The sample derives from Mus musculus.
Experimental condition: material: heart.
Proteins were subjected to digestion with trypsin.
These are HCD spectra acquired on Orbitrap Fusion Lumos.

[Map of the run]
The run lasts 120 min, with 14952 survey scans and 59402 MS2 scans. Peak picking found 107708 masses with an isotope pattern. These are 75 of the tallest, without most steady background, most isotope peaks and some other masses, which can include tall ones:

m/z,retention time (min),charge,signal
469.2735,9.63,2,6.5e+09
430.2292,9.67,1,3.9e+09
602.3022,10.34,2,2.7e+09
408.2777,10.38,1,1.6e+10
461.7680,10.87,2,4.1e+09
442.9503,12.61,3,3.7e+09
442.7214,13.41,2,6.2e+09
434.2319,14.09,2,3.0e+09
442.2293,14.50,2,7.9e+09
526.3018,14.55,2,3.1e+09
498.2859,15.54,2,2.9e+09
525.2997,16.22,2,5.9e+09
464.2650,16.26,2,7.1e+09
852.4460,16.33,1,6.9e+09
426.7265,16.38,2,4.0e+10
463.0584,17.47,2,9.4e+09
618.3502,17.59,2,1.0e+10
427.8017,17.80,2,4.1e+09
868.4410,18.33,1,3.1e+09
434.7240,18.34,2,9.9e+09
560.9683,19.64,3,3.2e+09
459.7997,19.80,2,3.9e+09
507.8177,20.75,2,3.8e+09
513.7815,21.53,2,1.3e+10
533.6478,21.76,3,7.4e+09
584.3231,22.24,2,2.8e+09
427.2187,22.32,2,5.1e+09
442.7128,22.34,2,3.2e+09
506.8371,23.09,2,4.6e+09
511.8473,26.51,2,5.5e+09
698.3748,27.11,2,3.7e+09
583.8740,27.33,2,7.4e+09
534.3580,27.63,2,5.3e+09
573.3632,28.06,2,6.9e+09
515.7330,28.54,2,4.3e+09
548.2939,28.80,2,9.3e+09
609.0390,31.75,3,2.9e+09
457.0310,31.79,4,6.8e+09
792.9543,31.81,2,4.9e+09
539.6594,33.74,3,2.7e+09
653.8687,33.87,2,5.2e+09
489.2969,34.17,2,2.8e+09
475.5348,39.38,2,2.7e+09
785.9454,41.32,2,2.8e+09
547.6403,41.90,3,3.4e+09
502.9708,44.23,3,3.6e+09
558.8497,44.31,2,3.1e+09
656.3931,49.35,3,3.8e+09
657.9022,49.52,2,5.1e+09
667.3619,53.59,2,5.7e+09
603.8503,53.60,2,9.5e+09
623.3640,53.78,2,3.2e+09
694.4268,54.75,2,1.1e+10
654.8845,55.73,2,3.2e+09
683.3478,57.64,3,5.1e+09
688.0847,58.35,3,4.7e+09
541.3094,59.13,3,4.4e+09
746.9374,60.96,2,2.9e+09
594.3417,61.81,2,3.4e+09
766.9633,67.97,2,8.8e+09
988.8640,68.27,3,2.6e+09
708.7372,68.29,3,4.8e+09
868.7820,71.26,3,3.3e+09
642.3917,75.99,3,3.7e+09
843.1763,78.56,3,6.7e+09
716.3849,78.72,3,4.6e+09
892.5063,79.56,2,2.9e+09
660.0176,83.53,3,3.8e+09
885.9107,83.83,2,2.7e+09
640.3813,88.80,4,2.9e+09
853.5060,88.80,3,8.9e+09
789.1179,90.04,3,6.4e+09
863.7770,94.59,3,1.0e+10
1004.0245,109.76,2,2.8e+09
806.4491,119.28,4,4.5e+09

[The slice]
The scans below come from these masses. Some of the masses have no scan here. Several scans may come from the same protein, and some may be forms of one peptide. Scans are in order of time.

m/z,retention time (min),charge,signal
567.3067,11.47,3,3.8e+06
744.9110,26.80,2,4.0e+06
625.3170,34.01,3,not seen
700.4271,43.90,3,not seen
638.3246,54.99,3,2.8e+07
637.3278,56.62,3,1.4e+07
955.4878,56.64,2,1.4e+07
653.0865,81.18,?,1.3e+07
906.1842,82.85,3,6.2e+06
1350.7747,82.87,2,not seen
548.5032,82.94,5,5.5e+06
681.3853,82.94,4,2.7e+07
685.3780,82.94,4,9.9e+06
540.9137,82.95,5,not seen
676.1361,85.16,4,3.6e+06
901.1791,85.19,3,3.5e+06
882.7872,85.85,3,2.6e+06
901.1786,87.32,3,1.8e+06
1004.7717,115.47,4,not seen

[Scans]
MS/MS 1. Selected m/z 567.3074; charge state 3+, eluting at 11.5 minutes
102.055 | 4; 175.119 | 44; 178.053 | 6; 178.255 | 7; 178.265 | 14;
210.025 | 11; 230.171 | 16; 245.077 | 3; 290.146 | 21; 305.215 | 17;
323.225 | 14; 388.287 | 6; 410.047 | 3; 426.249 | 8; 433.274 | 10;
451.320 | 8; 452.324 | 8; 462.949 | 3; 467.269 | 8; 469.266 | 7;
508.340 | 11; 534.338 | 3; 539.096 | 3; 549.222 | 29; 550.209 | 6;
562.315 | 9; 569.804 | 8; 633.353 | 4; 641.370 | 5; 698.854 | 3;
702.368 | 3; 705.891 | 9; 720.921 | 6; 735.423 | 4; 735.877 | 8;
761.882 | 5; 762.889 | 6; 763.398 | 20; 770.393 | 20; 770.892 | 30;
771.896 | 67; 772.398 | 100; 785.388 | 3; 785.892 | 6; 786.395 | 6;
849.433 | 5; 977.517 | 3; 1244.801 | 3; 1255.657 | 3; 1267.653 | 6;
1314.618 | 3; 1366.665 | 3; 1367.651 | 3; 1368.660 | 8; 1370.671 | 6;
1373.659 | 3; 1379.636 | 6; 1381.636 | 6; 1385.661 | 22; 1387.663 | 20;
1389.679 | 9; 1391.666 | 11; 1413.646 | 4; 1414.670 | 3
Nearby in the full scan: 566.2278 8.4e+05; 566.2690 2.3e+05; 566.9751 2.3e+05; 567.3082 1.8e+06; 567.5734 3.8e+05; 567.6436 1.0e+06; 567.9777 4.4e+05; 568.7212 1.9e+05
Proposed peptide: [TMTpro]-QEASEK[TMTpro]EDR, probability 99%
Source protein: Leucine-rich repeat-containing protein 47 (Lrrc47, Q505F5)
Fragment ions: 175.119 is y1+ | 290.146 is y2+ | 763.398 is b8++ | 305.215 is whole tag | 433.274 is b1+ | 562.315 is b2+ | 705.891 is b7++ | 569.804 is y7++ | 426.249 is y4++ | 1267.653 is y8+ | 849.433 is b5+ | 641.370 is b6++ | 633.353 is b3+ | 102.055 is imm(E) | 702.368 is b4-H2O+

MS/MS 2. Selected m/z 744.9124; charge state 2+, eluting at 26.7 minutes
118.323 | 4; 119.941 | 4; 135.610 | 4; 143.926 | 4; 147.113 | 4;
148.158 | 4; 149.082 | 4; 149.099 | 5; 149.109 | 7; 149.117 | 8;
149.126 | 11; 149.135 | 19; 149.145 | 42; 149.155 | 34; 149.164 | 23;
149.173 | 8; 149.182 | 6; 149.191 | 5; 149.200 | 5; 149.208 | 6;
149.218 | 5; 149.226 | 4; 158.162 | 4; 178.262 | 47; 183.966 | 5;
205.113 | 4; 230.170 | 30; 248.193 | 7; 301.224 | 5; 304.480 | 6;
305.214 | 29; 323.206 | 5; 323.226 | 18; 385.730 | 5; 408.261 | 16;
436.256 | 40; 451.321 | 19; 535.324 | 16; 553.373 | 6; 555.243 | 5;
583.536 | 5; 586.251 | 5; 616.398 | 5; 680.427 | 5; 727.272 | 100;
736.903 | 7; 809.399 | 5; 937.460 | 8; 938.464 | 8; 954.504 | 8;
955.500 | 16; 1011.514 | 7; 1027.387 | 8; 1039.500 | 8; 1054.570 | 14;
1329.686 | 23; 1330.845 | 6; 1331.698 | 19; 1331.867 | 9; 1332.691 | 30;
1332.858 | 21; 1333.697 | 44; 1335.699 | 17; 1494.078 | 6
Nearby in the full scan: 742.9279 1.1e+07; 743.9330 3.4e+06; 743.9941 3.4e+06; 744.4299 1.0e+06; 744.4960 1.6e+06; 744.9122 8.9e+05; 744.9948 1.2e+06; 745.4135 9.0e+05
Proposed peptide: [TMTpro]-MVGGC[Carbamidomethyl]QTK[TMTpro], probability 90%
Source protein: Leucine-rich repeat-containing protein 47 (Lrrc47, Q505F5)
Fragment ions: 436.256 is b1+ | 305.214 is whole tag | 451.321 is y1+ | 535.324 is b2+ | 408.261 is a1+ | 938.464 is b6+ M+1 | 954.504 is y6+ | 937.460 is b6+ | 680.427 is y3+ | 809.399 is b5+

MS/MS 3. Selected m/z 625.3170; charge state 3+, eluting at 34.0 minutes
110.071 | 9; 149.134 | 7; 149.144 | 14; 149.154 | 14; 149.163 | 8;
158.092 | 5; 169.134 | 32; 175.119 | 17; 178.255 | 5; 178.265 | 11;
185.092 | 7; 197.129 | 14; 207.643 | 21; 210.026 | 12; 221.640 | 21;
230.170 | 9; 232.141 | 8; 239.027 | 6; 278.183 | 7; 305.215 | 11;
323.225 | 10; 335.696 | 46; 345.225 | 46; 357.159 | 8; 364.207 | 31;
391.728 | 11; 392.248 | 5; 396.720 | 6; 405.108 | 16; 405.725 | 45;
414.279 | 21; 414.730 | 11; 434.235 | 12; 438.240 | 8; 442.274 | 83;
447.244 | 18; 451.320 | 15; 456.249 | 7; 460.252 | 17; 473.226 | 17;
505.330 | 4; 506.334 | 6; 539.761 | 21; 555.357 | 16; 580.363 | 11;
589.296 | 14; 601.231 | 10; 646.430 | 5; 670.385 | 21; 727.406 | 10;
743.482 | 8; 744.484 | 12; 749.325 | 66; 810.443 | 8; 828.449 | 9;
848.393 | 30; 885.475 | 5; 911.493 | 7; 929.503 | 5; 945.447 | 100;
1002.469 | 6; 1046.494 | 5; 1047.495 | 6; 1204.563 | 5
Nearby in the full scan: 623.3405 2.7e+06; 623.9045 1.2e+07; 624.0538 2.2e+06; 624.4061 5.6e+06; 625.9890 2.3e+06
Proposed peptide: [TMTpro]-HLDGTTPVC[Carbamidomethyl]EDIGR, probability 99%
Source protein: Cytochrome b-c1 complex subunit 1, mitochondrial (Uqcrc1, Q9CZ13)
Fragment ions: 945.447 is y8+ | 442.274 is b1+ | 749.325 is y6+ | 345.225 is y3+ | 335.696 is b3++ | 405.725 is b5-H2O++ | 169.134 is int. PV-CO | 364.207 is b4++ | 848.393 is y7+ | 221.640 is b1++ | 414.279 is a1+ | 670.385 is b3+ | 473.226 is y8++ | 460.252 is y4+ | 175.119 is y1+ | 405.108 is int. C[Carbamidomethyl]ED | 555.357 is b2+ | 197.129 is int. PV | 589.296 is y5+ | 305.215 is whole tag | 414.730 is b5++ | 601.231 is int. PVC[Carbamidomethyl]ED | 727.406 is b4+ | 110.071 is imm(H) | 828.449 is b5+ | 810.443 is b5-H2O+ | 232.141 is y2+ | 357.159 is int. PVC[Carbamidomethyl] | 278.183 is b2++ | 911.493 is b6-H2O+ | 456.249 is b6-H2O++ | 1047.495 is y9+ M+1 | 929.503 is b6+ | 1046.494 is y9+ | 1204.563 is y11+ | 158.092 is y1-NH3+

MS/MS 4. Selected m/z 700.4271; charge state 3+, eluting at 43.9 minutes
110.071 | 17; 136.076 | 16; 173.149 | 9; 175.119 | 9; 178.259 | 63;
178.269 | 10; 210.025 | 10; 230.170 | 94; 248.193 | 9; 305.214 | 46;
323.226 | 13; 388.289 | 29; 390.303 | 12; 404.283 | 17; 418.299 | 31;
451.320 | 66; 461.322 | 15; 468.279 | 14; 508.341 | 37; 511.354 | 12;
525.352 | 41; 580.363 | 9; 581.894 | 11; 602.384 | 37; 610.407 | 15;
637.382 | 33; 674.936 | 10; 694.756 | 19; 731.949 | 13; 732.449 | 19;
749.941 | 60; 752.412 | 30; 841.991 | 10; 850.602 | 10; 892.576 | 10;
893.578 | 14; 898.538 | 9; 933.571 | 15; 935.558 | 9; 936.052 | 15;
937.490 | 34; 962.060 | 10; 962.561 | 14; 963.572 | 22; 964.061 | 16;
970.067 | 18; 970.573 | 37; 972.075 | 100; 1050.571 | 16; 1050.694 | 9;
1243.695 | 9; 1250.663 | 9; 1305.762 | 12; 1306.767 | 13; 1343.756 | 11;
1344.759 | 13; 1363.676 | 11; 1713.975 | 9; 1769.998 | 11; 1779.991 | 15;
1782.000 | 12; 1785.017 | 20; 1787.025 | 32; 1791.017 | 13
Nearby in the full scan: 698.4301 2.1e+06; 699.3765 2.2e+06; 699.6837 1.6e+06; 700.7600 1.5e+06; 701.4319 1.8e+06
Proposed peptide: [TMTpro]-LK[TMTpro]AQLGQDEGK[TMTpro], probability 99%
Source protein: Histidine--tRNA ligase, cytoplasmic (Hars1, Q61035)
Fragment ions: 451.320 is y1+ | 305.214 is whole tag | 525.352 is b4++ | 508.341 is y2+ | 937.490 is y6+ | 637.382 is y3+ | 418.299 is b1+ | 752.412 is y4+ | 732.449 is b8++ M+1 | 694.756 is precursor-NH3+++ | 1050.571 is y7+ | 461.322 is b3++ | 610.407 is b6++ | 731.949 is b8++ | 390.303 is a1+ | 581.894 is b5++ | 850.602 is b2+

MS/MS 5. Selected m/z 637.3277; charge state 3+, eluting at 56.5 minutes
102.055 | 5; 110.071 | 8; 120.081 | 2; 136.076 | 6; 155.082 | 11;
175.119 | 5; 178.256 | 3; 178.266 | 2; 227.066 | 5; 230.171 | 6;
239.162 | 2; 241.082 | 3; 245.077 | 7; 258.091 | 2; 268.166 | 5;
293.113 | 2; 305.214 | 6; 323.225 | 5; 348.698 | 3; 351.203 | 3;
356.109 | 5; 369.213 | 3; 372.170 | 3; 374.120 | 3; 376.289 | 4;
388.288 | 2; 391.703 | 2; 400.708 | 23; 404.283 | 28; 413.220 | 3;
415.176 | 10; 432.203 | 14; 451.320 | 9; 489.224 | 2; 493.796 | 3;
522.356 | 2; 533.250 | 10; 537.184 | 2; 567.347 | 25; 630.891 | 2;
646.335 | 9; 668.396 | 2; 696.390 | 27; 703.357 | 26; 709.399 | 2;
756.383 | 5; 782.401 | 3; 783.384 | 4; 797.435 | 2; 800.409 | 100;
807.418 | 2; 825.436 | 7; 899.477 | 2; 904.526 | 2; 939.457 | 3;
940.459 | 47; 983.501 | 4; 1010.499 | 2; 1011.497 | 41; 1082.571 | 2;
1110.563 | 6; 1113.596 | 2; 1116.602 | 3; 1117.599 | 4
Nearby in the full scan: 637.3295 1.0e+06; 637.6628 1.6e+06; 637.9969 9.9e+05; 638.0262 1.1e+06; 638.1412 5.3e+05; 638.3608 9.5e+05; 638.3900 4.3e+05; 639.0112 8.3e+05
Proposed peptide: [TMTpro]-VYEEDAVPGLTPC[Carbamidomethyl]R, probability 99%
Source protein: Cytochrome b-c1 complex subunit 1, mitochondrial (Uqcrc1, Q9CZ13)
Fragment ions: 800.409 is y7+ | 940.459 is b5+ | 1011.497 is b6+ | 404.283 is b1+ | 696.390 is b3+ | 703.357 is y6+ | 567.347 is b2+ | 400.708 is y7++ | 432.203 is y3+ | 155.082 is int. PG | 533.250 is y4+ | 415.176 is y3-NH3+ | 646.335 is y5+ | 825.436 is b4+ | 245.077 is int. ED | 305.214 is whole tag | 1110.563 is b7+ | 136.076 is imm(Y) | 102.055 is imm(E) | 175.119 is y1+ | 268.166 is int. AVP | 227.066 is int. ED-H2O | 356.109 is int. EED-H2O | 783.384 is y7-NH3+ | 376.289 is a1+ | 983.501 is a6+ | 374.120 is int. EED | 369.213 is int. PGLT | 782.401 is y7-H2O+ | 258.091 is int. PC[Carbamidomethyl] | 293.113 is int. YE | 391.703 is y7-H2O++ | 1082.571 is a7+ | 537.184 is int. YEED | 668.396 is a3+ | 807.418 is b4-H2O+ | 797.435 is a4+ | 899.477 is y8+

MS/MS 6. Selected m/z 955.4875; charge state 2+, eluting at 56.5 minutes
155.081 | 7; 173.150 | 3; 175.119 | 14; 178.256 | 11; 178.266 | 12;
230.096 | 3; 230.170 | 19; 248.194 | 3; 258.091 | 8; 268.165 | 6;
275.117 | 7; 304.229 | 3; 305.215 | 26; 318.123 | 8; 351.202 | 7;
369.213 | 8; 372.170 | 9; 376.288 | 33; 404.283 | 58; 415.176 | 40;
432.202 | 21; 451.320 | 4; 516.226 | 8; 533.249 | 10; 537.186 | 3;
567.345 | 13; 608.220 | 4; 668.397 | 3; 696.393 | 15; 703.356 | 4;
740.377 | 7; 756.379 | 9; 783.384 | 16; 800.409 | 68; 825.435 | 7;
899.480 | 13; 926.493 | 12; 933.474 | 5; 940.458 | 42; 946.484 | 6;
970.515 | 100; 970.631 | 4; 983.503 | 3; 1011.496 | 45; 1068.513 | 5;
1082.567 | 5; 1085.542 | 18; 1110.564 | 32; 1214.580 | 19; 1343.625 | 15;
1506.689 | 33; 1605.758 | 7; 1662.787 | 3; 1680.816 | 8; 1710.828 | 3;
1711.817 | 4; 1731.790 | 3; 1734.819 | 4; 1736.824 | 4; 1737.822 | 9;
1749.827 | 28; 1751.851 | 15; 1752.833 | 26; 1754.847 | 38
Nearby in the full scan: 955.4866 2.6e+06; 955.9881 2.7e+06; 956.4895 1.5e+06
The same neutral mass as scan 5, in a different charge state and at about the same time. Recurring here: that scan's b6+, b7+, y1+, y3+, y4+, y6+, y7+ and y8+.
Proposed peptide: [TMTpro]-VYEEDAVPGLTPC[Carbamidomethyl]R, probability 99%
Source protein: Cytochrome b-c1 complex subunit 1, mitochondrial (Uqcrc1, Q9CZ13)
Fragment ions: 970.515 is y9+ | 800.409 is y7+ | 404.283 is b1+ | 1011.496 is b6+ | 940.458 is b5+ | 415.176 is y3-NH3+ | 1506.689 is y13+ | 376.288 is a1+ | 1110.564 is b7+ | 305.215 is whole tag | 432.202 is y3+ | 1214.580 is y11+ | 1085.542 is y10+ | 783.384 is y7-NH3+ | 696.393 is b3+ | 1343.625 is y12+ | 175.119 is y1+ | 899.480 is y8+ | 567.345 is b2+ | 533.249 is y4+ | 516.226 is y4-NH3+ | 369.213 is int. PGLT | 258.091 is int. PC[Carbamidomethyl] | 318.123 is y2-NH3+ | 825.435 is b4+ | 155.081 is int. PG | 268.165 is int. AVP | 946.484 is precursor-H2O++ | 1082.567 is a7+ | 1068.513 is y10-NH3+ | 703.356 is y6+ | 668.397 is a3+ | 537.186 is int. YEED | 230.096 is int. PC[Carbamidomethyl]-CO | 983.503 is a6+

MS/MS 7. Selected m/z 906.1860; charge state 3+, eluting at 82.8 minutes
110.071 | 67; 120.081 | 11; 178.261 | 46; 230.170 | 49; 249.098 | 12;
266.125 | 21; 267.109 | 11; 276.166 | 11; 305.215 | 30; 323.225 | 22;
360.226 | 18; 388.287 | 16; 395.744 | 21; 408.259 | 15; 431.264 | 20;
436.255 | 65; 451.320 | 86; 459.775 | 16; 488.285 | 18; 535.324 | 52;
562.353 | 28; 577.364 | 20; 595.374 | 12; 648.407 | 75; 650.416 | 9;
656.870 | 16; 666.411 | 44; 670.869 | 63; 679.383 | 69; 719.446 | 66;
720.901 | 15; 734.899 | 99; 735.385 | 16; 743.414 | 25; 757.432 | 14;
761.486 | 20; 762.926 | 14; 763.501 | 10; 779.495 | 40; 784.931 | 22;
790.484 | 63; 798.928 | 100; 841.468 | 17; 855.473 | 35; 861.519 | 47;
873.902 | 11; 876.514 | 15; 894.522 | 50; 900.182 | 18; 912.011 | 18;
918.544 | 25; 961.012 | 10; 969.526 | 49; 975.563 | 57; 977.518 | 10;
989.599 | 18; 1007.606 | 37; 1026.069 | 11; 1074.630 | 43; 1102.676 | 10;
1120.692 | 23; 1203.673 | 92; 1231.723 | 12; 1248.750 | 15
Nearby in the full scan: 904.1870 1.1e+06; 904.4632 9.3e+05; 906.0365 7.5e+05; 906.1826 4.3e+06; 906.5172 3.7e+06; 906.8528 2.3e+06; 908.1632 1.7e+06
Proposed peptide: no peptide assigned

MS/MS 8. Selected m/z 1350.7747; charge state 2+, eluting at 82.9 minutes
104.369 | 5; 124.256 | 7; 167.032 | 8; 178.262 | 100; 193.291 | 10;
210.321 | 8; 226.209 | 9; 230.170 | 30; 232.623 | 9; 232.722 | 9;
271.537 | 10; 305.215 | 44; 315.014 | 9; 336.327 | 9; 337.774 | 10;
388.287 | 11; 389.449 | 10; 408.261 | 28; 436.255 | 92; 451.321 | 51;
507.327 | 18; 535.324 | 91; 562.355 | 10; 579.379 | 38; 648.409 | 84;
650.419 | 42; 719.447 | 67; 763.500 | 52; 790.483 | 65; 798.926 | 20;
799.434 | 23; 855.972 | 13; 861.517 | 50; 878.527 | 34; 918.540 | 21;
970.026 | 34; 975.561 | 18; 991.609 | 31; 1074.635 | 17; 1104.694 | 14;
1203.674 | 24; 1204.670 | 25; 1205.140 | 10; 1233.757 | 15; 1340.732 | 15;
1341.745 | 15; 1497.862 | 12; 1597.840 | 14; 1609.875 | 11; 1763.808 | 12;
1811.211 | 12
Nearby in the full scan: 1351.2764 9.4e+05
Proposed peptide: [TMTpro]-MVLAAAGGVEHQQLLDLAQK[TMTpro], probability 99%
Source protein: Cytochrome b-c1 complex subunit 1, mitochondrial (Uqcrc1, Q9CZ13)
Fragment ions: 436.255 is b1+ | 535.324 is b2+ | 648.409 is b3+ | 719.447 is b4+ | 790.483 is b5+ | 763.500 is y4+ | 451.321 is y1+ | 861.517 is b6+ | 305.215 is whole tag | 650.419 is y3+ | 579.379 is y2+ | 878.527 is y5+ | 991.609 is y6+ | 408.261 is a1+ | 1204.670 is b10+ M+1 | 1203.674 is b10+ | 799.434 is b13++ M+1 | 918.540 is b7+ | 798.926 is b13++ | 975.561 is b8+ | 507.327 is a2+ | 1074.635 is b9+ | 1341.745 is b11+ M+1 | 1340.732 is b11+ | 1104.694 is y7+ | 1497.862 is y10+ | 1609.875 is y11-NH3+ | 562.355 is y2-NH3+

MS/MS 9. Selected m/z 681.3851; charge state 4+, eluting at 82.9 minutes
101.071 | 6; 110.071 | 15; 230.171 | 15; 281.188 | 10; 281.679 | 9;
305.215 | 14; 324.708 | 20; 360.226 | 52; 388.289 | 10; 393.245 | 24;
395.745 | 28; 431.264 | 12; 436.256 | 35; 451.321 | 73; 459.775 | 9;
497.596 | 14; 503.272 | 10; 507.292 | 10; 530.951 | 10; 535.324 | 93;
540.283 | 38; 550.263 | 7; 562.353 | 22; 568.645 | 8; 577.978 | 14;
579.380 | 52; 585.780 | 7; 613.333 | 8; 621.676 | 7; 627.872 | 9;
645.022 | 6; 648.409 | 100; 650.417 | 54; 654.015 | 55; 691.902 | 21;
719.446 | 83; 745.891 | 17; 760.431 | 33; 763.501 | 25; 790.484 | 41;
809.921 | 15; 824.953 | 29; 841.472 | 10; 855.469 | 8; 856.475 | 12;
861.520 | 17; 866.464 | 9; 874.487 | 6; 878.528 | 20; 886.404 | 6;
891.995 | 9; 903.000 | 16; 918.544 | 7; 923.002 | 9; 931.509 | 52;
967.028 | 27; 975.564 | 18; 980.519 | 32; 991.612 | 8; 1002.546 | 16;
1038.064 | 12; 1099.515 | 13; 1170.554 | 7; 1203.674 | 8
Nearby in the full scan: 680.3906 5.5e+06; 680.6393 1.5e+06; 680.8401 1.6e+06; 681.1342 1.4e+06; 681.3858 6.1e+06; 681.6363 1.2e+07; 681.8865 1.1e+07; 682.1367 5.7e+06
Proposed peptide: no peptide assigned

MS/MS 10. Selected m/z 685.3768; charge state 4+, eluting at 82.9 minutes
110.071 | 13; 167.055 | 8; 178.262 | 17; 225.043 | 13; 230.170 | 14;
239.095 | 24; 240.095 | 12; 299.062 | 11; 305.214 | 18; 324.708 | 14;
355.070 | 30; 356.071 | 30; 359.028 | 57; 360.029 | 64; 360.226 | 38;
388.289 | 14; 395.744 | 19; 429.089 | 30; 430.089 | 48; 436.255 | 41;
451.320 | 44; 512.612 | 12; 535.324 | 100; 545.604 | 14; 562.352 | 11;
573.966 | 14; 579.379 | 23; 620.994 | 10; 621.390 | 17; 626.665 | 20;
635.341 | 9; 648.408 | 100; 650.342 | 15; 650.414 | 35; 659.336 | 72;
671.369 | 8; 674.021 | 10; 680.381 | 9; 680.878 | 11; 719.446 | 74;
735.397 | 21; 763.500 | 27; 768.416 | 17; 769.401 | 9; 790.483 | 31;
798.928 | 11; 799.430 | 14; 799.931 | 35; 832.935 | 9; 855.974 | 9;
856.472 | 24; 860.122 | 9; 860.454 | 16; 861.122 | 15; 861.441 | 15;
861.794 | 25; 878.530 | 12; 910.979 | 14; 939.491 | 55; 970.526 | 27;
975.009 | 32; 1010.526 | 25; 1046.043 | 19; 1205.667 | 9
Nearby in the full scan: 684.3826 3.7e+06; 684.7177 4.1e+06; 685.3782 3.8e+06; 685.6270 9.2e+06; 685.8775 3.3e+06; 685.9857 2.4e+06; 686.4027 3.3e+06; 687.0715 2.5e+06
Compared with scan 8, this peptide measures about 37.94 Da heavier. Shared peaks include scan 8's b3+, b4+, b5+, b13++, y1+, y2+, y3+ and y4+.
Proposed peptide: [TMTpro]-MVLAAAGGVEHQQLLDLAQK[TMTpro] and a calcium ion in place of two protons (+37.947 Da), position not fixed by the fragments, probability 90%
Source protein: Cytochrome b-c1 complex subunit 1, mitochondrial (Uqcrc1, Q9CZ13)
Fragment ions: 535.324 is b2+ | 648.408 is b3+ | 719.446 is b4+ | 939.491 is y14++ | 451.320 is y1+ | 436.255 is b1+ | 650.414 is y3+ | 975.009 is y15++ | 790.483 is b5+ | 763.500 is y4+ | 1010.526 is y16++ | 579.379 is y2+ | 735.397 is y18+++ | 626.665 is y14+++ | 1046.043 is y17++ | 305.214 is whole tag | 768.416 is y10++ | 650.342 is y15+++ | 799.430 is b13++ M+1 | 910.979 is y13++ | 110.071 is imm(H) | 512.612 is y10+++ | 680.878 is precursor-H2O++++ | 798.928 is b13++ | 562.352 is y2-NH3+ | 674.021 is y16+++ | 832.935 is y11++

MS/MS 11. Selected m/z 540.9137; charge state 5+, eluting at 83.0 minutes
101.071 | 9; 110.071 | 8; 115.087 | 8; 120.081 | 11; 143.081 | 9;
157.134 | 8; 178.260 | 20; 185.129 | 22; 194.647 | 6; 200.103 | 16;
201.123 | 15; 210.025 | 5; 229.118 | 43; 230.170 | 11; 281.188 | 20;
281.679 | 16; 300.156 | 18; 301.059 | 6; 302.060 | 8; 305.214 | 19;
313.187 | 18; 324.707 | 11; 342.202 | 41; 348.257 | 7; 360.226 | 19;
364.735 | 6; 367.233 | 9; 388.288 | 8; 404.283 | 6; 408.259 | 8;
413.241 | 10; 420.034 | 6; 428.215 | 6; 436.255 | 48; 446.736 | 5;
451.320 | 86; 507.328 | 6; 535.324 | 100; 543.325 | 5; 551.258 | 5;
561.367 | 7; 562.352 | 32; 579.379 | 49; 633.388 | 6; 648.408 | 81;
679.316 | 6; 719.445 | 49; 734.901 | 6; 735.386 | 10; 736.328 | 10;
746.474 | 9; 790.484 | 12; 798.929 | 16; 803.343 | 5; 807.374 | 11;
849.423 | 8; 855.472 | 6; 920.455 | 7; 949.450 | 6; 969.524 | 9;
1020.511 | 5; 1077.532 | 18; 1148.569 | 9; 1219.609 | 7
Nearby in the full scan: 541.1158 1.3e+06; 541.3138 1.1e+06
The same neutral mass as scan 8, in a different charge state and at about the same time. The peaks in common include scan 8's b1+, b2+, b3+, b4+, b5+, b13++, y1+ and y2+.
Proposed peptide: [TMTpro]-MVLAAAGGVEHQQLLDLAQK[TMTpro], probability 99%
Source protein: Cytochrome b-c1 complex subunit 1, mitochondrial (Uqcrc1, Q9CZ13)
Fragment ions: 535.324 is b2+ | 451.320 is y1+ | 648.408 is b3+ | 719.445 is b4+ | 579.379 is y2+ | 436.255 is b1+ | 229.118 is int. VE | 342.202 is int. LLD | 562.352 is y2-NH3+ | 185.129 is int. LA | 305.214 is whole tag | 313.187 is int. LAQ | 300.156 is int. DLA | 798.929 is b13++ | 200.103 is int. AQ | 281.679 is y2-NH3++ | 201.123 is int. VE-CO | 790.484 is b5+ | 413.241 is int. LDLA | 746.474 is y4-NH3+ | 101.071 is imm(Q) | 969.524 is b16++ | 143.081 is int. AA | 110.071 is imm(H) | 157.134 is int. LA-CO | 408.259 is a1+ | 115.087 is int. AA-CO | 561.367 is y2-H2O+ | 734.901 is b12++ | 507.328 is a2+ | 855.472 is b14++ | 633.388 is y3-NH3+ | 428.215 is int. DLAQ

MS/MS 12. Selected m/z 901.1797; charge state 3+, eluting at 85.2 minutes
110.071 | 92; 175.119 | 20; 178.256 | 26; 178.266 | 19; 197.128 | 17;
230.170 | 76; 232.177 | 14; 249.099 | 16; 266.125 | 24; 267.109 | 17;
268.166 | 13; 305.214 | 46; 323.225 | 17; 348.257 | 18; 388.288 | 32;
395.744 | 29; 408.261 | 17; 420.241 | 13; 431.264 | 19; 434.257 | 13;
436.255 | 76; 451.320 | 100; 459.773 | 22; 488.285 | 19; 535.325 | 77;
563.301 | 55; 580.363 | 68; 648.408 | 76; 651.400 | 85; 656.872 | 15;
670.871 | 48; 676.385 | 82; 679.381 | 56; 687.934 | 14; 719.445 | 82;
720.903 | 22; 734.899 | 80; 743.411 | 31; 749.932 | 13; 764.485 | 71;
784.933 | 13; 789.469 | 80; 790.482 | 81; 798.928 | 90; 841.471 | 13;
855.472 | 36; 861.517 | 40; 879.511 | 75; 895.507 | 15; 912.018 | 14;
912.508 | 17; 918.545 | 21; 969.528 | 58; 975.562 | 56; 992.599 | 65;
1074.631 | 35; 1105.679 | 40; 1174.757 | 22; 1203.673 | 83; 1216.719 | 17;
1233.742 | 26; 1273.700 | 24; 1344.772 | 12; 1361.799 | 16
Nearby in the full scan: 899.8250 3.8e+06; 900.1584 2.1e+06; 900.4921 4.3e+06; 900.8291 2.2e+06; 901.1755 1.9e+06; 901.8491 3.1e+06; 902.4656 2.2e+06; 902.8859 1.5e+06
Relative to scan 8, this peptide measures about 0.98 Da heavier. Recurring here: that scan's b5+, b6+, b7+, b8+, b9+, b10+, b13++ and y1+. Moved by the same mass: that scan's y2+ to 580.363, y3+ to 651.400, y4+ to 764.485, y5+ to 879.511, y6+ to 992.599.
Proposed peptide: [TMTpro]-MVLAAAGGVEHQQLLDLAQ[Deamidated]K[TMTpro], probability 99%
Source protein: Cytochrome b-c1 complex subunit 1, mitochondrial (Uqcrc1, Q9CZ13)
Fragment ions: 451.320 is y1+ | 110.071 is imm(H) | 798.928 is b13++ | 651.400 is y3+ | 1203.673 is b10+ | 719.445 is b4+ | 790.482 is b5+ | 734.899 is b12++ | 535.325 is b2+ | 436.255 is b1+ | 648.408 is b3+ | 879.511 is y5+ | 764.485 is y4+ | 580.363 is y2+ | 992.599 is y6+ | 969.528 is b16++ | 975.562 is b8+ | 670.871 is b11++ | 305.214 is whole tag | 861.517 is b6+ | 1105.679 is y7+ | 855.472 is b14++ | 1074.631 is b9+ | 1233.742 is y8+ | 266.125 is int. HQ | 918.545 is b7+ | 488.285 is y6-NH3++ | 1216.719 is y8-NH3+ | 267.109 is int. EH | 408.261 is a1+ | 249.099 is int. EH-H2O | 1361.799 is y9+ | 895.507 is precursor-NH3+++ | 912.018 is b15++ | 749.932 is y10++ | 1344.772 is y9-NH3+

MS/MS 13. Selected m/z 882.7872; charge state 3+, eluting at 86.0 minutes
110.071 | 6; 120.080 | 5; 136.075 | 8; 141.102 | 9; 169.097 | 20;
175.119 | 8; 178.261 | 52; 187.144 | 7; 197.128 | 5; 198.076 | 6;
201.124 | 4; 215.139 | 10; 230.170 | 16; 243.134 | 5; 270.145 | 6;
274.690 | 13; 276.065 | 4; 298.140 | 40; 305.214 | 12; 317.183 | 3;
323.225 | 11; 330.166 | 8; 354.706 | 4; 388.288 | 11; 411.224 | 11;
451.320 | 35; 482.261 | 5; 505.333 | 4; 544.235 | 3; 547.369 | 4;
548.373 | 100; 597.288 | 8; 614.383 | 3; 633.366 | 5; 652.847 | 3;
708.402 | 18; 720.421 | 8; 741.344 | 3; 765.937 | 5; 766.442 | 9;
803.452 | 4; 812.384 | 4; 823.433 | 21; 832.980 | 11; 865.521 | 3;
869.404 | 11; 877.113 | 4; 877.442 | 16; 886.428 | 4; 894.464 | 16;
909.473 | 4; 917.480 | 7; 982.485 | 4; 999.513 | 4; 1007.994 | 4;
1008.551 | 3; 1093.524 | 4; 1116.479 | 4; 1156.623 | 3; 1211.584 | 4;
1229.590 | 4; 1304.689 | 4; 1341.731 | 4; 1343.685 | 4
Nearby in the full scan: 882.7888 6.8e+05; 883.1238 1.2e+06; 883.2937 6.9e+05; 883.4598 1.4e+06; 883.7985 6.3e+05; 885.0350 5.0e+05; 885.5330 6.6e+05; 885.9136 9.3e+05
Proposed peptide: TLDLSNNQLTEIPAELADC[Carbamidomethyl]PK[TMTpro], probability 90%
Source protein: Leucine-rich repeat-containing protein 47 (Lrrc47, Q505F5)
Fragment ions: 548.373 is y2+ | 298.140 is int. PAE | 451.320 is y1+ | 823.433 is y4+ | 169.097 is int. PA | 708.402 is y3+ | 877.442 is y5-NH3+ | 894.464 is y5+ | 274.690 is y2++ | 305.214 is whole tag | 411.224 is int. EIPA | 869.404 is b8-NH3+ | 215.139 is b2+ | 141.102 is int. PA-CO | 597.288 is int. PAELAD | 330.166 is b3+ | 187.144 is a2+ | 197.128 is b2-H2O+ | 482.261 is int. PAELA | 243.134 is int. EI | 1304.689 is y9+ | 877.113 is precursor-NH3+++ | 886.428 is b8+ | 982.485 is b9-NH3+ | 354.706 is y3++ | 276.065 is int. DC[Carbamidomethyl] | 1229.590 is b11+ | 201.124 is int. LS | 1211.584 is b11-H2O+ | 999.513 is b9+ | 652.847 is y9++ | 741.344 is b7-NH3+

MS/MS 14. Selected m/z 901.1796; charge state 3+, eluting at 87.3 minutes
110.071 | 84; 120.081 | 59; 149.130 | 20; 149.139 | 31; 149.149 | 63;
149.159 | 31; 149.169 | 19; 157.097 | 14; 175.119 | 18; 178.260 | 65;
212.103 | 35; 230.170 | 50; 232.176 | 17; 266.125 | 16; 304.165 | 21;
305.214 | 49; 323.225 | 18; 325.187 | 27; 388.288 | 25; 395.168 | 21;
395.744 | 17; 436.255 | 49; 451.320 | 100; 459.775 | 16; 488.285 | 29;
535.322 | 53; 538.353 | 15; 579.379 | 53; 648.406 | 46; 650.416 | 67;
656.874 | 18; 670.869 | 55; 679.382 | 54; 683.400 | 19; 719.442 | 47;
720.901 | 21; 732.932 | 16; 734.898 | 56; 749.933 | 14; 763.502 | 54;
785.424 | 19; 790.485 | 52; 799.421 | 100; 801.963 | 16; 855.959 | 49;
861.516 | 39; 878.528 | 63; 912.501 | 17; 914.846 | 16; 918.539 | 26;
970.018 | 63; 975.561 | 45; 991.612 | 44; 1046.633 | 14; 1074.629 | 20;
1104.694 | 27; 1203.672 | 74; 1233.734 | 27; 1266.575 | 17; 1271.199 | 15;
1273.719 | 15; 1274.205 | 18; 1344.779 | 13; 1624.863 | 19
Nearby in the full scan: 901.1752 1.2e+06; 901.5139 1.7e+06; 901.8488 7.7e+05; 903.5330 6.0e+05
Same precursor as scan 12, but 2 min later. A modification may sit on another residue here, which would move the fragments between the two sites. Shared peaks include that scan's b8+, b9+, b10+, b11++, b12++, y1+, y8+ and y10++.
Proposed peptide: [TMTpro]-MVLAAAGGVEHQQ[Deamidated]LLDLAQK[TMTpro], probability 99%
Source protein: Cytochrome b-c1 complex subunit 1, mitochondrial (Uqcrc1, Q9CZ13)
Fragment ions: 799.421 is b13++ | 451.320 is y1+ | 110.071 is imm(H) | 1203.672 is b10+ | 650.416 is y3+ | 878.528 is y5+ | 970.018 is b16++ | 734.898 is b12++ | 670.869 is b11++ | 763.502 is y4+ | 535.322 is b2+ | 579.379 is y2+ | 790.485 is b5+ | 436.255 is b1+ | 305.214 is whole tag | 855.959 is b14++ | 719.442 is b4+ | 648.406 is b3+ | 975.561 is b8+ | 991.612 is y6+ | 861.516 is b6+ | 1233.734 is y8+ | 1104.694 is y7+ | 918.539 is b7+ | 395.168 is int. EHQ | 1074.629 is b9+ | 912.501 is b15++ | 266.125 is int. HQ | 1046.633 is a9+ | 749.933 is y10++ | 157.097 is int. GV | 1344.779 is y9-NH3+

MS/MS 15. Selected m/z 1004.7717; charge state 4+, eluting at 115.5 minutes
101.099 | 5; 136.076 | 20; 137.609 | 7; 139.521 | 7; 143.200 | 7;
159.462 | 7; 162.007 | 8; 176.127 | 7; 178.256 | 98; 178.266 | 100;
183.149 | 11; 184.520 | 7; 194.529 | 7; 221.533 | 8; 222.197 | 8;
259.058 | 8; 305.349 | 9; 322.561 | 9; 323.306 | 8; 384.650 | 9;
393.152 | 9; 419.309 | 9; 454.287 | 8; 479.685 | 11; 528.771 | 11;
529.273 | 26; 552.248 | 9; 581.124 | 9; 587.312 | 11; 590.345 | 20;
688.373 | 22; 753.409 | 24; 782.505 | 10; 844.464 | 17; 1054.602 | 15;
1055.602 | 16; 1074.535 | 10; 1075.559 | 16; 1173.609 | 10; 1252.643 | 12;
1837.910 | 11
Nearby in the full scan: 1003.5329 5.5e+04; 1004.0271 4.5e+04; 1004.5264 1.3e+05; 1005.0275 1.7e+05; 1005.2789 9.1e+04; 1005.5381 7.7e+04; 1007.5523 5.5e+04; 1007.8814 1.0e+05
Proposed peptide: [TMTpro]-GLDYYTGVIYEAVLLQM[Oxidation]PTQAGEEPLGVGSIAAGGR, probability 60%
Source protein: Histidine--tRNA ligase, cytoplasmic (Hars1, Q61035), if the peptide is right
Fragment ions: 753.409 is b4+ | 688.373 is y8+ | 590.345 is b3+ | 136.076 is imm(Y) | 844.464 is y10+ | 1055.602 is y12+ M+1 | 1054.602 is y12+ | 1173.609 is b8+ | 1074.535 is b7+

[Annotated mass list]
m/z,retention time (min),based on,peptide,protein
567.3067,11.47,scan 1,[TMTpro]-QEASEK[TMTpro]EDR,Lrrc47
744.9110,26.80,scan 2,[TMTpro]-MVGGC[Carbamidomethyl]QTK[TMTpro],Lrrc47
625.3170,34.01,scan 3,[TMTpro]-HLDGTTPVC[Carbamidomethyl]EDIGR,Uqcrc1
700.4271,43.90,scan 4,[TMTpro]-LK[TMTpro]AQLGQDEGK[TMTpro],Hars1
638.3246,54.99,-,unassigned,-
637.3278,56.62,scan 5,[TMTpro]-VYEEDAVPGLTPC[Carbamidomethyl]R,Uqcrc1
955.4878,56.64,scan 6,[TMTpro]-VYEEDAVPGLTPC[Carbamidomethyl]R,Uqcrc1
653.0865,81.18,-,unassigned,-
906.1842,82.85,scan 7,unassigned,-
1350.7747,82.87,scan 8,[TMTpro]-MVLAAAGGVEHQQLLDLAQK[TMTpro],Uqcrc1
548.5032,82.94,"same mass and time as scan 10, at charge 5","[TMTpro]-MVLAAAGGVEHQQLLDLAQK[TMTpro] and a calcium ion in place of two protons (+37.947 Da), position not fixed by the fragments",Uqcrc1
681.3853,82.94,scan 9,unassigned,-
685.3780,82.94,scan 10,"[TMTpro]-MVLAAAGGVEHQQLLDLAQK[TMTpro], carrying a calcium ion in place of two protons (+37.947 Da) at an undetermined site",Uqcrc1
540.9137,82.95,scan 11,[TMTpro]-MVLAAAGGVEHQQLLDLAQK[TMTpro],Uqcrc1
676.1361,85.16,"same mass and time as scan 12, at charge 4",[TMTpro]-MVLAAAGGVEHQQLLDLAQ[Deamidated]K[TMTpro],Uqcrc1
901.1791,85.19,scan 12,[TMTpro]-MVLAAAGGVEHQQLLDLAQ[Deamidated]K[TMTpro],Uqcrc1
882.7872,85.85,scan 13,TLDLSNNQLTEIPAELADC[Carbamidomethyl]PK[TMTpro],Lrrc47
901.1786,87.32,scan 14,[TMTpro]-MVLAAAGGVEHQQ[Deamidated]LLDLAQK[TMTpro],Uqcrc1
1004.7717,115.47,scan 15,[TMTpro]-GLDYYTGVIYEAVLLQM[Oxidation]PTQAGEEPLGVGSIAAGGR (uncertain),"Hars1, if the peptide is right"

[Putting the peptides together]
- Scans 1, 2 and 13: 3 peptides of Leucine-rich repeat-containing protein 47 (Lrrc47, Q505F5). These scans cover residues 208-228, 247-254 and 273-281 of its 581 residues.
- Scans 3, 5, 6, 8, 10, 11, 12 and 14: 3 peptides of Cytochrome b-c1 complex subunit 1, mitochondrial (Uqcrc1, Q9CZ13). These scans cover residues 229-248, 256-269 and 402-415 of its 480 residues.